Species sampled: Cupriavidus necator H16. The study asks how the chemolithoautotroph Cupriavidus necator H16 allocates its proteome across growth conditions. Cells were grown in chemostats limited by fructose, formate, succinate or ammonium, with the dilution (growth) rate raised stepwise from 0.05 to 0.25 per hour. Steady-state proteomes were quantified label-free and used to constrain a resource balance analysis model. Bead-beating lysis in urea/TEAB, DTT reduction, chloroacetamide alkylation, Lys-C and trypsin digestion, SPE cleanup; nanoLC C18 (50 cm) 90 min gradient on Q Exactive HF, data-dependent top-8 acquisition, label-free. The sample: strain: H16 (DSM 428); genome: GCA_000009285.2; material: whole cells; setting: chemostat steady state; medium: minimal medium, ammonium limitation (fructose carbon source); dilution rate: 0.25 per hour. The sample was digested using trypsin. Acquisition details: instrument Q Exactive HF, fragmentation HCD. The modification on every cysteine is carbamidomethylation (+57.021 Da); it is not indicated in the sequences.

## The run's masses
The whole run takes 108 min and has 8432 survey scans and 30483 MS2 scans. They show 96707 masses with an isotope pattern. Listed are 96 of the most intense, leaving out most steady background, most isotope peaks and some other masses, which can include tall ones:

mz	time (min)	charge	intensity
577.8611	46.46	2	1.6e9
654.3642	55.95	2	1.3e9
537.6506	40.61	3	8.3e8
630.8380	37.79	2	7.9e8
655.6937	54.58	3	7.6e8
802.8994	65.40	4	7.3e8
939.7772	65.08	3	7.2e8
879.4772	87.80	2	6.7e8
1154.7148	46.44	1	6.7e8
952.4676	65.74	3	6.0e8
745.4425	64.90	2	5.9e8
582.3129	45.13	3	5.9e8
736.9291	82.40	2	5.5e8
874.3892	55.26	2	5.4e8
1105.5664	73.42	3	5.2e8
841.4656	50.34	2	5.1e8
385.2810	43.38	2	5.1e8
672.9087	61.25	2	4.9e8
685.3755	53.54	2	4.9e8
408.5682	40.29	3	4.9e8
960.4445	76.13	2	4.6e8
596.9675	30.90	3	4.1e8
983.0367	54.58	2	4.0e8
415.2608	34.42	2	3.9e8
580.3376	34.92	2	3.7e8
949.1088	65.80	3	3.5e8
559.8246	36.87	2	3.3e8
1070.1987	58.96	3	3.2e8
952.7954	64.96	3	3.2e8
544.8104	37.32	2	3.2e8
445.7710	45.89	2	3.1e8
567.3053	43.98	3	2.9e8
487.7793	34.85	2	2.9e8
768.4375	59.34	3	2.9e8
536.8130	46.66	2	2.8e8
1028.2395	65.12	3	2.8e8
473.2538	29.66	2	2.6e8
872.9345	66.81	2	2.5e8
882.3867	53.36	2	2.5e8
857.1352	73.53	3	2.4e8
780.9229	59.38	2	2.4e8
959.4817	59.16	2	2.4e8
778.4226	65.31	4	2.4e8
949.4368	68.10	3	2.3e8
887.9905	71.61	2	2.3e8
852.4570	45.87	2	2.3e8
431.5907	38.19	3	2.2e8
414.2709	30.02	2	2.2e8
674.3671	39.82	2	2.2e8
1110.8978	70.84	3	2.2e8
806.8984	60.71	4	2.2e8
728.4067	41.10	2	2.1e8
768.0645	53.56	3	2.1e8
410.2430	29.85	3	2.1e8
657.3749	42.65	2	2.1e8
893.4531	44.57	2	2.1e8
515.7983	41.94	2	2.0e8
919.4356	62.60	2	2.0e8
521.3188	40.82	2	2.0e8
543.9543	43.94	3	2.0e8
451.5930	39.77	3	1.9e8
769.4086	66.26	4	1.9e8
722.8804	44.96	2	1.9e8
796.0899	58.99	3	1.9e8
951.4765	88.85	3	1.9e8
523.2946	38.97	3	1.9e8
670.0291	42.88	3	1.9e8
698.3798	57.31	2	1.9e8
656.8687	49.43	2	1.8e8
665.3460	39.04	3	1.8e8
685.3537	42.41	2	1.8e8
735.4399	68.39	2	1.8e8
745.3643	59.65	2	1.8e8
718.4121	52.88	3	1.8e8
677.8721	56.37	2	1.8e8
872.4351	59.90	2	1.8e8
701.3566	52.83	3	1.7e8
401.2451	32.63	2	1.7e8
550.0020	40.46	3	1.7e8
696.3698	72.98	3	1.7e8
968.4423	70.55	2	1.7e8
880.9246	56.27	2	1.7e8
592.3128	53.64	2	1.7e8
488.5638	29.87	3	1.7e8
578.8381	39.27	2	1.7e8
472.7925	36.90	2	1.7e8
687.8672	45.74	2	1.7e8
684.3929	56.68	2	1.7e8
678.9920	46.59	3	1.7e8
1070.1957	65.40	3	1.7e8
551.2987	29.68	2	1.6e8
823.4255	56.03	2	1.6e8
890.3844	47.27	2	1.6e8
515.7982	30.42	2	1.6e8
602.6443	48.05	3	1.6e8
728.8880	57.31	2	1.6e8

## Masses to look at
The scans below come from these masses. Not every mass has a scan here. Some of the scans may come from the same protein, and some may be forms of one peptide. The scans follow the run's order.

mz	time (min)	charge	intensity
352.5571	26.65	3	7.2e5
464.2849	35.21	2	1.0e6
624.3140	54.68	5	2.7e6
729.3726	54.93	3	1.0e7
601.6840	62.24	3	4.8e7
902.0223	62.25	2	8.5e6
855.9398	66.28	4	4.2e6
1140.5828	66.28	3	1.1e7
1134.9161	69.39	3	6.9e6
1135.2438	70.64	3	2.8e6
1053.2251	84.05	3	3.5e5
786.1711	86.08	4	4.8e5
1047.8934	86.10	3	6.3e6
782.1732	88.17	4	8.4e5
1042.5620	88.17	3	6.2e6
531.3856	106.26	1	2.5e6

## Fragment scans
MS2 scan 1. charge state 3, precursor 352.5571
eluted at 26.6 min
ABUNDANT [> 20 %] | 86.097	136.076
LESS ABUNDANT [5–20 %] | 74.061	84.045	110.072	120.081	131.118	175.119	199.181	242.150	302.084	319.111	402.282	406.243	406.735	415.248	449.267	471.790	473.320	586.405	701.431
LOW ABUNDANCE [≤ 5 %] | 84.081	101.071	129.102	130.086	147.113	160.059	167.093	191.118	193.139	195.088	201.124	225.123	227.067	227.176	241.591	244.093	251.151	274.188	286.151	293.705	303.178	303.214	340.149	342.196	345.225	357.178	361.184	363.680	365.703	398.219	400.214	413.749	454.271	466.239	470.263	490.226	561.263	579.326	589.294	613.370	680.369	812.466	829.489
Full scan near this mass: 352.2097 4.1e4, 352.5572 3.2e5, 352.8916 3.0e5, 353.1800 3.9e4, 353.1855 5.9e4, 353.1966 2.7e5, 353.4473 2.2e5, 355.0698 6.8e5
Sequences that fit:
  ILQDLAVRK | confident, 99%
Peak assignments: 147.113 = y1; 74.061 = y1²⁺; 303.214 = y2; 402.282 = y3; 473.320 = y4; 586.405 = y5; 293.705 = y5²⁺; 701.431 = y6; 829.489 = y7; 415.248 = y7²⁺; 471.790 = y8²⁺; 227.176 = b2; 470.263 = b4; 129.102 = y1-H2O; 130.086 = y1-NH3; 812.466 = y7-NH3; 406.243 = y7-H2O²⁺; 406.735 = y7-NH3²⁺; 199.181 = a2; 242.150 = LQ internal; 244.093 = QD internal; 357.178 = LQD internal; 84.045 = immonium Q-NH3; 84.081 = immonium K-NH3; 86.097 = immonium L/I; 101.071 = immonium Q

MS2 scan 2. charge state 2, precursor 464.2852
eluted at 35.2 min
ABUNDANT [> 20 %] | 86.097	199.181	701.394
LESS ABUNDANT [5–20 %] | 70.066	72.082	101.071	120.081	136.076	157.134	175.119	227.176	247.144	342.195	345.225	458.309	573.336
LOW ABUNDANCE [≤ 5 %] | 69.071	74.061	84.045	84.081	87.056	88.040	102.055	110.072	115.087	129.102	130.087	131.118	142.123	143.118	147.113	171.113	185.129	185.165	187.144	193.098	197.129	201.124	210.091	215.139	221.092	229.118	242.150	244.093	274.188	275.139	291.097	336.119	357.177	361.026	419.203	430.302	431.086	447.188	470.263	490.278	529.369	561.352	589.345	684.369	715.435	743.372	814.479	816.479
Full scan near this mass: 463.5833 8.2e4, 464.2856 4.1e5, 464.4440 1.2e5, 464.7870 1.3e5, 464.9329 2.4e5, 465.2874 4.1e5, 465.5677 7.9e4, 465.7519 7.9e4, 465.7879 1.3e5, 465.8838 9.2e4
Relative to scan 1, this peptide measures about 128.09 Da lighter. Shared peaks include scan 1's b2 and b4. Shifted by that mass: that scan's y2 to 175.119 (y1 here), y3 to 274.188 (y2 here), y4 to 345.225 (y3 here), y5 to 458.309 (y4 here), y6 to 573.336 (y5 here).
Sequences that fit:
  ILQDLAVR | confident, 99%
Peak assignments: 175.119 = y1; 274.188 = y2; 345.225 = y3; 458.309 = y4; 573.336 = y5; 701.394 = y6; 814.479 = y7; 227.176 = b2; 470.263 = b4; 684.369 = y6-NH3; 342.195 = y6-H2O²⁺; 199.181 = a2; 143.118 = AV-CO internal; 157.134 = LA-CO internal; 171.113 = AV internal; 185.129 = LA internal; 201.124 = DL-CO internal; 229.118 = DL internal; 242.150 = LQ internal; 244.093 = QD internal; 357.177 = LQD internal; 72.082 = immonium V; 84.045 = immonium Q-NH3; 86.097 = immonium L/I; 88.040 = immonium D; 101.071 = immonium Q

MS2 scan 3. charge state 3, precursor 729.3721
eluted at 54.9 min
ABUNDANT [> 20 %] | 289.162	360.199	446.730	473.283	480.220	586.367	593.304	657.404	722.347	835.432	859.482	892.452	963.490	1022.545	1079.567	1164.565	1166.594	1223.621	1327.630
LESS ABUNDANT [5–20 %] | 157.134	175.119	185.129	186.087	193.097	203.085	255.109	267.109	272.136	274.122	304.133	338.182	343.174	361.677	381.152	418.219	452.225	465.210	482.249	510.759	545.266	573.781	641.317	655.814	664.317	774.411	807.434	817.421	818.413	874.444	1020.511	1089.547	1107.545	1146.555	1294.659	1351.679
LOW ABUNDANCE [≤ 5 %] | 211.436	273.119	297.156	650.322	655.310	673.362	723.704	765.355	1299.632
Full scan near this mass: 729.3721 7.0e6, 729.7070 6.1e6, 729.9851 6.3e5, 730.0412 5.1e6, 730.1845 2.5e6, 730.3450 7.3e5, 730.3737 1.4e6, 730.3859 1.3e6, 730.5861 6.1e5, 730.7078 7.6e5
Sequences that fit:
  HENVLEIGAGSGYMAALLANR | confident, 99%
Peak assignments: 175.119 = y1; 289.162 = y2; 360.199 = y3; 473.283 = y4; 586.367 = y5; 657.404 = y6; 859.482 = y8; 1022.545 = y9; 1079.567 = y10; 1166.594 = y11; 1223.621 = y12; 1294.659 = y13; 1351.679 = y14; 267.109 = b2; 381.152 = b3; 480.220 = b4; 593.304 = b5; 297.156 = b5²⁺; 722.347 = b6; 361.677 = b6²⁺; 835.432 = b7; 418.219 = b7²⁺; 892.452 = b8; 446.730 = b8²⁺; 963.490 = b9; 482.249 = b9²⁺; 1020.511 = b10; 510.759 = b10²⁺; 1107.545 = b11; 1164.565 = b12; 1327.630 = b13; 664.317 = b13²⁺; 765.355 = b15²⁺; 272.136 = y2-NH3; 343.174 = y3-NH3; 817.421 = b7-H2O; 874.444 = b8-H2O; 545.266 = b11-H2O²⁺; 1146.555 = b12-H2O; 573.781 = b12-H2O²⁺; 655.310 = b13-H2O²⁺; 452.225 = a4; 807.434 = a7; 1299.632 = a13; 723.704 = precursor-NH3³⁺; 157.134 = AL-CO internal; 185.129 = AL internal; 186.087 = AN internal; 203.085 = MA internal; 273.119 = GAGS internal; 274.122 = MAA internal; 655.814 = b13-H2O²⁺ iso1

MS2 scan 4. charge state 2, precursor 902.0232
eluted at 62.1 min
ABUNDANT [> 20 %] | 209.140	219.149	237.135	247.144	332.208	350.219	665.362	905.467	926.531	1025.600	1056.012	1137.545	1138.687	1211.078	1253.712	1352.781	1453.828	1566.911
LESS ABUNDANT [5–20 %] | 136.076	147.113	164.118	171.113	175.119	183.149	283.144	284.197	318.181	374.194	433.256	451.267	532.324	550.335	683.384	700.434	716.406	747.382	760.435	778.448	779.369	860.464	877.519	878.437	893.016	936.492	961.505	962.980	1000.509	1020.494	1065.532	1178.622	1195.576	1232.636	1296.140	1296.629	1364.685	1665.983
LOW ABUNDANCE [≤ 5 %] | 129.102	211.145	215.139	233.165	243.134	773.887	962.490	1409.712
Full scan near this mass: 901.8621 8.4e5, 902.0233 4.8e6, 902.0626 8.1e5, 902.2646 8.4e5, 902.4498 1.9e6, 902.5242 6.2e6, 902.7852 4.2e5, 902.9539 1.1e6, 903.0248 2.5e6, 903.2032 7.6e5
Sequences that fit:
  HVLTVDIVPELVELAR | confident, 99%
Peak assignments: 175.119 = y1; 700.434 = y6; 926.531 = y8; 1025.600 = y9; 1138.687 = y10; 1253.712 = y11; 1352.781 = y12; 1453.828 = y13; 1566.911 = y14; 1665.983 = y15; 237.135 = b2; 350.219 = b3; 451.267 = b4; 550.335 = b5; 665.362 = b6; 778.448 = b7; 877.519 = b8; 332.208 = b3-H2O; 433.256 = b4-H2O; 532.324 = b5-H2O; 760.435 = b7-H2O; 209.140 = a2; 893.016 = precursor-H2O²⁺; 215.139 = LT internal; 243.134 = EL internal

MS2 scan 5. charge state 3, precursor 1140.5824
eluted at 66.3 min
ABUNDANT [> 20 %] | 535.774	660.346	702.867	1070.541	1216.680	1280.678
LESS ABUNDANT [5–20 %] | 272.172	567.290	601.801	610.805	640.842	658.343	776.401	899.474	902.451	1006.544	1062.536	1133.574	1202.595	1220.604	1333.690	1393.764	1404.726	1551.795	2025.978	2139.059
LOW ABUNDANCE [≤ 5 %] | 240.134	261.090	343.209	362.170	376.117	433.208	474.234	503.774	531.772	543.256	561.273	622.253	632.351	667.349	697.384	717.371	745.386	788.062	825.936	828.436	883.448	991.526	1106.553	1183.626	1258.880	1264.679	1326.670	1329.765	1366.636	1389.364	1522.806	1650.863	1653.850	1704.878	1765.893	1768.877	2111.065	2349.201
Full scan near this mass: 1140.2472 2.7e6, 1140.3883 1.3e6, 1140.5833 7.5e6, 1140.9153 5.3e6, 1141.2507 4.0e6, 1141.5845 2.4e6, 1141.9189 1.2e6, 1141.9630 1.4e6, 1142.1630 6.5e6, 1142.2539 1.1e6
Sequences that fit:
  REQFVPAAYASLAFVDMEIPLPAGQNM[+15.9949]LAPR via the M+1 peak | confident, 99%
Peak assignments: 272.172 = y2; 343.209 = y3; 717.371 = y6; 902.451 = y8; 1070.541 = y10; 535.774 = y10²⁺; 1183.626 = y11; 1280.678 = y12; 640.842 = y12²⁺; 1393.764 = y13; 697.384 = y13²⁺; 1522.806 = y14; 1653.850 = y15; 1768.877 = y16; 561.273 = b4; 660.346 = b5; 828.436 = b7; 899.474 = b8; 1062.536 = b9; 531.772 = b9²⁺; 1133.574 = b10; 567.290 = b10²⁺; 1220.604 = b11; 610.805 = b11²⁺; 1333.690 = b12; 667.349 = b12²⁺; 1404.726 = b13; 702.867 = b13²⁺; 1551.795 = b14; 776.401 = b14²⁺; 1650.863 = b15; 825.936 = b15²⁺; 1765.893 = b16; 883.448 = b16²⁺; 2025.978 = b18; 2139.059 = b19; 2349.201 = b21; 1006.544 = y10-CH4SO; 503.774 = y10-CH4SO²⁺; 1216.680 = y12-CH4SO; 1329.765 = y13-CH4SO; 1704.878 = y16-CH4SO; 1202.595 = b11-H2O; 601.801 = b11-H2O²⁺; 658.343 = b12-H2O²⁺; 632.351 = a5; 2111.065 = a19; 240.134 = PAA internal; 261.090 = ME internal; 362.170 = FVD internal; 376.117 = DME internal; 433.208 = AFVD internal; 474.234 = PAAYA internal

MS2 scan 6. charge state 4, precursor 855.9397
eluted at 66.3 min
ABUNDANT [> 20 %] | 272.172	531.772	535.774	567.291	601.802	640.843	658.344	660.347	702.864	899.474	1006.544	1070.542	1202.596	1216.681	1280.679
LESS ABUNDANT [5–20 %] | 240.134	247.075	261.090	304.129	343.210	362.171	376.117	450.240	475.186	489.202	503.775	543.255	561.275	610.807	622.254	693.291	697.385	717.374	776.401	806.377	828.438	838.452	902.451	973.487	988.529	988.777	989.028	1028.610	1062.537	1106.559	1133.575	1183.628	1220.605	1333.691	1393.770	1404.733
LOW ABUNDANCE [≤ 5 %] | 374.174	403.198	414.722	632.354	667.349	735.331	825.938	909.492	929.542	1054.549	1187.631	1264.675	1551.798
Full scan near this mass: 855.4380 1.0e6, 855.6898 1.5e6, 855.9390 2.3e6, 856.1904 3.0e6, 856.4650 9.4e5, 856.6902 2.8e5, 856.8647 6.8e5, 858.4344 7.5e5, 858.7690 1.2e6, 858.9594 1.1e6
Sequences that fit:
  REQFVPAAYASLAFVDMEIPLPAGQNM[+15.9949]LAPR via the M+2 peak | confident, 99%
Peak assignments: 272.172 = y2; 343.210 = y3; 717.374 = y6; 902.451 = y8; 973.487 = y9; 1070.542 = y10; 535.774 = y10²⁺; 1183.628 = y11; 1280.679 = y12; 640.843 = y12²⁺; 1393.770 = y13; 697.385 = y13²⁺; 561.275 = b4; 660.347 = b5; 828.438 = b7; 414.722 = b7²⁺; 899.474 = b8; 450.240 = b8²⁺; 1062.537 = b9; 531.772 = b9²⁺; 1133.575 = b10; 567.291 = b10²⁺; 1220.605 = b11; 610.807 = b11²⁺; 1333.691 = b12; 667.349 = b12²⁺; 1404.733 = b13; 702.864 = b13²⁺; 1551.798 = b14; 776.401 = b14²⁺; 825.938 = b15²⁺; 838.452 = y8-CH4SO; 909.492 = y9-CH4SO; 1006.544 = y10-CH4SO; 503.775 = y10-CH4SO²⁺; 1216.681 = y12-CH4SO; 1202.596 = b11-H2O; 601.802 = b11-H2O²⁺; 658.344 = b12-H2O²⁺; 632.354 = a5; 240.134 = PAA internal; 247.075 = DM internal; 261.090 = ME internal; 362.171 = FVD internal; 374.174 = MEI internal; 376.117 = DME internal; 403.198 = PAAY internal; 475.186 = VDME internal; 489.202 = DMEI internal

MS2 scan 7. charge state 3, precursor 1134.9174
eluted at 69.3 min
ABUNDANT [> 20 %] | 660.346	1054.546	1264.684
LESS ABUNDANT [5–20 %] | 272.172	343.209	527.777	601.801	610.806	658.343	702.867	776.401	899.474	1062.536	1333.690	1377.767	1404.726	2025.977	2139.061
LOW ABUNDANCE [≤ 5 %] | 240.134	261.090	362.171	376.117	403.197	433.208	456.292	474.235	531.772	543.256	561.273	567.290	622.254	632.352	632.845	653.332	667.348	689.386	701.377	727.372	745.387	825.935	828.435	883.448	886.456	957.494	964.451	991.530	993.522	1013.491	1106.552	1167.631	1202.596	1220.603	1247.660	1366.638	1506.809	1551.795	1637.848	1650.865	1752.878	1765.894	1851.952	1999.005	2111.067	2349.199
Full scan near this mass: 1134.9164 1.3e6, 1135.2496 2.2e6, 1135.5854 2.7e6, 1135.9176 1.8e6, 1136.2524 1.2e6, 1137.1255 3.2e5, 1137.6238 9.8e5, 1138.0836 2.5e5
Sequences that fit:
  REQFVPAAYASLAFVDMEIPLPAGQNMLAPR | confident, 99%
Peak assignments: 272.172 = y2; 343.209 = y3; 456.292 = y4; 701.377 = y6; 886.456 = y8; 957.494 = y9; 1054.546 = y10; 527.777 = y10²⁺; 1167.631 = y11; 1264.684 = y12; 632.845 = y12²⁺; 1377.767 = y13; 689.386 = y13²⁺; 1506.809 = y14; 1637.848 = y15; 1752.878 = y16; 1851.952 = y17; 1999.005 = y18; 561.273 = b4; 660.346 = b5; 828.435 = b7; 899.474 = b8; 1062.536 = b9; 531.772 = b9²⁺; 567.290 = b10²⁺; 1220.603 = b11; 610.806 = b11²⁺; 1333.690 = b12; 667.348 = b12²⁺; 1404.726 = b13; 702.867 = b13²⁺; 1551.795 = b14; 776.401 = b14²⁺; 1650.865 = b15; 825.935 = b15²⁺; 1765.894 = b16; 883.448 = b16²⁺; 2025.977 = b18; 1013.491 = b18²⁺; 2139.061 = b19; 2349.199 = b21; 1247.660 = y12-NH3; 1202.596 = b11-H2O; 601.801 = b11-H2O²⁺; 658.343 = b12-H2O²⁺; 632.352 = a5; 2111.067 = a19; 240.134 = PAA internal; 261.090 = ME internal; 362.171 = FVD internal; 376.117 = DME internal; 403.197 = PAAY internal; 433.208 = AFVD internal; 474.235 = PAAYA internal

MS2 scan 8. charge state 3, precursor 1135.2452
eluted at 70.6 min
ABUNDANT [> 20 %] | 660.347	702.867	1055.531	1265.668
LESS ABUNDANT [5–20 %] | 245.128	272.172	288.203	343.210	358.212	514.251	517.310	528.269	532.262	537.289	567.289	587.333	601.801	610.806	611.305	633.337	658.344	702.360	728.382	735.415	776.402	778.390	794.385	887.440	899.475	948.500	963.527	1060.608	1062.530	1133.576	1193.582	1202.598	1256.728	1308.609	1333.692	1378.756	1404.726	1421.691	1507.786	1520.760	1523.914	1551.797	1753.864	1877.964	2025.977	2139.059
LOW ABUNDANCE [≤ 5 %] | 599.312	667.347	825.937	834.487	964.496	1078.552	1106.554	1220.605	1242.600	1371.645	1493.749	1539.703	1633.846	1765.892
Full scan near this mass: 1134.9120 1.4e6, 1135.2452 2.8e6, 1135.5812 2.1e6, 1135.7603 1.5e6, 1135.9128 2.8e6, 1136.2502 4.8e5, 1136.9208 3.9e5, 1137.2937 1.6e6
Against scan 7, this peptide measures about 0.98 Da heavier. Shared peaks include that scan's b14, b14²⁺, b15²⁺, b16, b18, b19, y2 and y3. Moved by the same mass, divided by the ion's charge: that scan's y6 to 702.360, y8 to 887.440, y10 to 1055.531, y10²⁺ to 528.269, y12 to 1265.668.
Sequences that fit:
  REQFVPAAYASLAFVDMEIPLPAGQN[+0.9840]MLAPR | confident, 99%
Peak assignments: 272.172 = y2; 343.210 = y3; 587.333 = y5; 702.360 = y6; 887.440 = y8; 1055.531 = y10; 528.269 = y10²⁺; 1265.668 = y12; 633.337 = y12²⁺; 1378.756 = y13; 1507.786 = y14; 1753.864 = y16; 660.347 = b5; 899.475 = b8; 1062.530 = b9; 1133.576 = b10; 567.289 = b10²⁺; 1220.605 = b11; 610.806 = b11²⁺; 1333.692 = b12; 667.347 = b12²⁺; 1404.726 = b13; 702.867 = b13²⁺; 1551.797 = b14; 776.402 = b14²⁺; 825.937 = b15²⁺; 1765.892 = b16; 2025.977 = b18; 2139.059 = b19; 1202.598 = b11-H2O; 601.801 = b11-H2O²⁺; 658.344 = b12-H2O²⁺; 1633.846 = b15-NH3; 611.305 = b11²⁺ iso1

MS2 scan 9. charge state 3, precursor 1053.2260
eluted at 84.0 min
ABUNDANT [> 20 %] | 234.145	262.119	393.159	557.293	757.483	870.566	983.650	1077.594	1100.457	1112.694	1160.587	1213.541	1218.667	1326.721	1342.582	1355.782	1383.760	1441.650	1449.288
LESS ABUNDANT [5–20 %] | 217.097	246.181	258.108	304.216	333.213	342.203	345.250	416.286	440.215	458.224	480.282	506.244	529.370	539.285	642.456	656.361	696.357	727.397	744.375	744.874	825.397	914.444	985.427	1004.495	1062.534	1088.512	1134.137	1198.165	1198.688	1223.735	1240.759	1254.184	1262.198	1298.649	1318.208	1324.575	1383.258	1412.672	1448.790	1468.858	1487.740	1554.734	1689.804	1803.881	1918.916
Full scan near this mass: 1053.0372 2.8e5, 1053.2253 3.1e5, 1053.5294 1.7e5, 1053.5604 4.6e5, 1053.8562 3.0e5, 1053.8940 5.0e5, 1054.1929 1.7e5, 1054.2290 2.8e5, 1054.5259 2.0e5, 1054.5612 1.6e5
Sequences that fit:
  FNMIEQQIRPW[+31.9898]DVLDQEILDLLAVVK | probable, 85%
  none of these | unlikely, 15%
Peak assignments: 246.181 = y2; 345.250 = y3; 416.286 = y4; 529.370 = y5; 642.456 = y6; 757.483 = y7; 870.566 = y8; 983.650 = y9; 1112.694 = y10; 1240.759 = y11; 1355.782 = y12; 1468.858 = y13; 1077.594 = y18²⁺; 1134.137 = y19²⁺; 1198.165 = y20²⁺; 1262.198 = y21²⁺; 1326.721 = y22²⁺; 1383.258 = y23²⁺; 1448.790 = y24²⁺; 262.119 = b2; 393.159 = b3; 506.244 = b4; 1004.495 = b8; 1160.587 = b9; 1689.804 = b13; 1223.735 = y11-NH3; 1318.208 = y22-NH3²⁺; 258.108 = EQ internal; 342.203 = ILD internal; 1383.760 = y23²⁺ iso1; 1449.288 = y24²⁺ iso1

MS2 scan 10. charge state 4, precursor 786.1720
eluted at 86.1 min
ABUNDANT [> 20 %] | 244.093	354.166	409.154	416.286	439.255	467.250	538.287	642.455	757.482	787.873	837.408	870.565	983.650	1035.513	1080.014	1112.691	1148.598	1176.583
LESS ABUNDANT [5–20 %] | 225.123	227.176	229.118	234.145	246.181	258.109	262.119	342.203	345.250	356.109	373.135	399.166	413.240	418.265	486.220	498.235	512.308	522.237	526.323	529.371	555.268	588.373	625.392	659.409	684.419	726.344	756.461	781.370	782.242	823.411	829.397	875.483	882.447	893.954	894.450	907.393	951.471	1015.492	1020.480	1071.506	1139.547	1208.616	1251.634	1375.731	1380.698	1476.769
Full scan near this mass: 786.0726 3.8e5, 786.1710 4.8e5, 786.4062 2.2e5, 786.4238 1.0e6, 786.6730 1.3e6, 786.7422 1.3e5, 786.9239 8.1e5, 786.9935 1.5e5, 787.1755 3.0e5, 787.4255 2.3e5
Relative to scan 9, this peptide measures about 16.00 Da lighter. Recurring here: that scan's y3, y4, y5, y6, y7, y8, y9 and y10.
Sequences that fit:
  FNM[+15.9949]IEQQIRPWDVLDQEILDLLAVVK | confident, 99%
Peak assignments: 246.181 = y2; 345.250 = y3; 416.286 = y4; 529.371 = y5; 642.455 = y6; 757.482 = y7; 870.565 = y8; 983.650 = y9; 1112.691 = y10; 262.119 = b2; 409.154 = b3; 522.237 = b4; 907.393 = b7; 1020.480 = b8; 1176.583 = b9; 787.873 = b12²⁺; 837.408 = b13²⁺; 893.954 = b14²⁺; 951.471 = b15²⁺; 1015.492 = b16²⁺; 1080.014 = b17²⁺; 1071.506 = b17-NH3²⁺; 227.176 = IL internal; 229.118 = LD internal; 244.093 = DQ internal; 258.109 = EQ internal; 342.203 = ILD internal; 373.135 = DQE internal; 399.166 = PWD internal; 413.240 = DLLA internal; 486.220 = LDQE internal; 498.235 = PWDV internal; 555.268 = RPWD internal; 726.344 = PWDVLD internal; 894.450 = b14²⁺ iso1

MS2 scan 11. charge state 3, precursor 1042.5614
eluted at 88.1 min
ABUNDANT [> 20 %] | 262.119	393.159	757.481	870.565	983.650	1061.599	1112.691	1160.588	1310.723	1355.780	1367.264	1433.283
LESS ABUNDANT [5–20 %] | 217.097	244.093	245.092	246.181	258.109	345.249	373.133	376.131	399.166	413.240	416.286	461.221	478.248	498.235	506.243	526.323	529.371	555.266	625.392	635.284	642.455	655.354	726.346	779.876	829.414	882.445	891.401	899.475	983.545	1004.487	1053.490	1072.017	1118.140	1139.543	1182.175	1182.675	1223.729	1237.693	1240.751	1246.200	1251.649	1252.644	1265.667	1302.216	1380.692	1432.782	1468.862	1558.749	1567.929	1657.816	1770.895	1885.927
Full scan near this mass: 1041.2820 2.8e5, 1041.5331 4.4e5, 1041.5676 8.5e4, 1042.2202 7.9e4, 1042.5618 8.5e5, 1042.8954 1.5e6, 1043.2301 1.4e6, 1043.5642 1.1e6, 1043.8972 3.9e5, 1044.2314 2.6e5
Against scan 10, this peptide measures about 16.00 Da lighter. The peaks in common include scan 10's y3, y4, y5, y6, y7, y8, y9 and y10. Moved by the same mass: scan 10's b3 to 393.159, b4 to 506.243, b7 to 891.401, b8 to 1004.487, b9 to 1160.588.
Sequences that fit:
  FNMIEQQIRPWDVLDQEILDLLAVVK | confident, 99%
Peak assignments: 246.181 = y2; 345.249 = y3; 416.286 = y4; 529.371 = y5; 642.455 = y6; 757.481 = y7; 870.565 = y8; 983.650 = y9; 1112.691 = y10; 1240.751 = y11; 1355.780 = y12; 1468.862 = y13; 1567.929 = y14; 983.545 = y17²⁺; 1061.599 = y18²⁺; 1118.140 = y19²⁺; 1182.175 = y20²⁺; 1246.200 = y21²⁺; 1310.723 = y22²⁺; 1367.264 = y23²⁺; 1432.782 = y24²⁺; 262.119 = b2; 393.159 = b3; 506.243 = b4; 635.284 = b5; 891.401 = b7; 1004.487 = b8; 1160.588 = b9; 1558.749 = b12; 779.876 = b12²⁺; 1657.816 = b13; 829.414 = b13²⁺; 1770.895 = b14; 1885.927 = b15; 1072.017 = b17²⁺; 1223.729 = y11-NH3; 1237.693 = y21-NH3²⁺; 1302.216 = y22-NH3²⁺; 245.092 = b2-NH3; 376.131 = b3-NH3; 478.248 = a4; 244.093 = DQ internal; 258.109 = EQ internal; 373.133 = DQE internal; 399.166 = PWD internal; 413.240 = DLLA internal; 498.235 = PWDV internal; 555.266 = RPWD internal; 726.346 = PWDVLD internal; 1182.675 = y20²⁺ iso1; 1433.283 = y24²⁺ iso1

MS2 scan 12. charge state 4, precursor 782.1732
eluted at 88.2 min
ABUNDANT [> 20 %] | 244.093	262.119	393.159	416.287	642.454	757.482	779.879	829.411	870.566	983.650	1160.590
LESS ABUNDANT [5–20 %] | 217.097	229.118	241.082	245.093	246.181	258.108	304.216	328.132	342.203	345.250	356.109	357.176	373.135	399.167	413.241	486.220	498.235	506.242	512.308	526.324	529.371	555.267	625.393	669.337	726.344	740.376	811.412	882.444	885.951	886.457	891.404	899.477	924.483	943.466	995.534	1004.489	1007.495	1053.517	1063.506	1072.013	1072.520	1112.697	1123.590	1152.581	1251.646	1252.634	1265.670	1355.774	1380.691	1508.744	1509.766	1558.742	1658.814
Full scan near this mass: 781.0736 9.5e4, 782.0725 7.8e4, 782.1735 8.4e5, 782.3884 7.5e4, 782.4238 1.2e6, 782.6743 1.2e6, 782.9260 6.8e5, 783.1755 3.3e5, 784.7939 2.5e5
Same neutral mass as scan 11, in a different charge state and at about the same time. Recurring here: that scan's y4, y5, y6, y7, y8, y9, y10 and y12.
Sequences that fit:
  FNMIEQQIRPWDVLDQEILDLLAVVK | confident, 99%
Peak assignments: 246.181 = y2; 345.250 = y3; 416.287 = y4; 529.371 = y5; 642.454 = y6; 757.482 = y7; 870.566 = y8; 983.650 = y9; 1112.697 = y10; 1355.774 = y12; 262.119 = b2; 393.159 = b3; 506.242 = b4; 891.404 = b7; 1004.489 = b8; 1160.590 = b9; 1558.742 = b12; 779.879 = b12²⁺; 829.411 = b13²⁺; 885.951 = b14²⁺; 943.466 = b15²⁺; 1007.495 = b16²⁺; 1072.013 = b17²⁺; 245.093 = b2-NH3; 1063.506 = b17-NH3²⁺; 229.118 = LD internal; 244.093 = DQ internal; 258.108 = EQ internal; 342.203 = ILD internal; 357.176 = LDQ internal; 373.135 = DQE internal; 399.167 = PWD internal; 413.241 = DLLA internal; 486.220 = LDQE internal; 498.235 = PWDV internal; 555.267 = RPWD internal; 726.344 = PWDVLD internal; 886.457 = b14²⁺ iso1; 1072.520 = b17²⁺ iso1

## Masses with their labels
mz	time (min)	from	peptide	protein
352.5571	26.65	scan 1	ILQDLAVRK	pcm
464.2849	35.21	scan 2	ILQDLAVR	pcm
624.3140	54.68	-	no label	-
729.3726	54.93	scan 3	HENVLEIGAGSGYMAALLANR	pcm
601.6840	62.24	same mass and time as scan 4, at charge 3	HVLTVDIVPELVELAR	pcm
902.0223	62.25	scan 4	HVLTVDIVPELVELAR	pcm
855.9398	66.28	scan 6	REQFVPAAYASLAFVDMEIPLPAGQNM[+15.9949]LAPR via the M+2 peak	pcm
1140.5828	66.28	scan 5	REQFVPAAYASLAFVDMEIPLPAGQNM[+15.9949]LAPR via the M+1 peak	pcm
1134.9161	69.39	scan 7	REQFVPAAYASLAFVDMEIPLPAGQNMLAPR	pcm
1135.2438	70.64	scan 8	REQFVPAAYASLAFVDMEIPLPAGQN[+0.9840]MLAPR	pcm
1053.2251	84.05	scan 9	FNMIEQQIRPW[+31.9898]DVLDQEILDLLAVVK	pcm
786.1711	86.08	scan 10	FNM[+15.9949]IEQQIRPWDVLDQEILDLLAVVK	pcm
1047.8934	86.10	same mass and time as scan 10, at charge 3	FNM[+15.9949]IEQQIRPWDVLDQEILDLLAVVK	pcm
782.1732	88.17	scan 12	FNMIEQQIRPWDVLDQEILDLLAVVK	pcm
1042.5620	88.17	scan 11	FNMIEQQIRPWDVLDQEILDLLAVVK	pcm
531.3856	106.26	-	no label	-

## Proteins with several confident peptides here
- Scans 1, 2, 3, 4, 5, 6, 7, 8, 9, 10, 11 and 12: 6 peptides of Protein-L-isoaspartate O-methyltransferase (pcm, Q0K7R8). These scans cover residues 8-64, 69-98 and 101-116 of its 217 residues.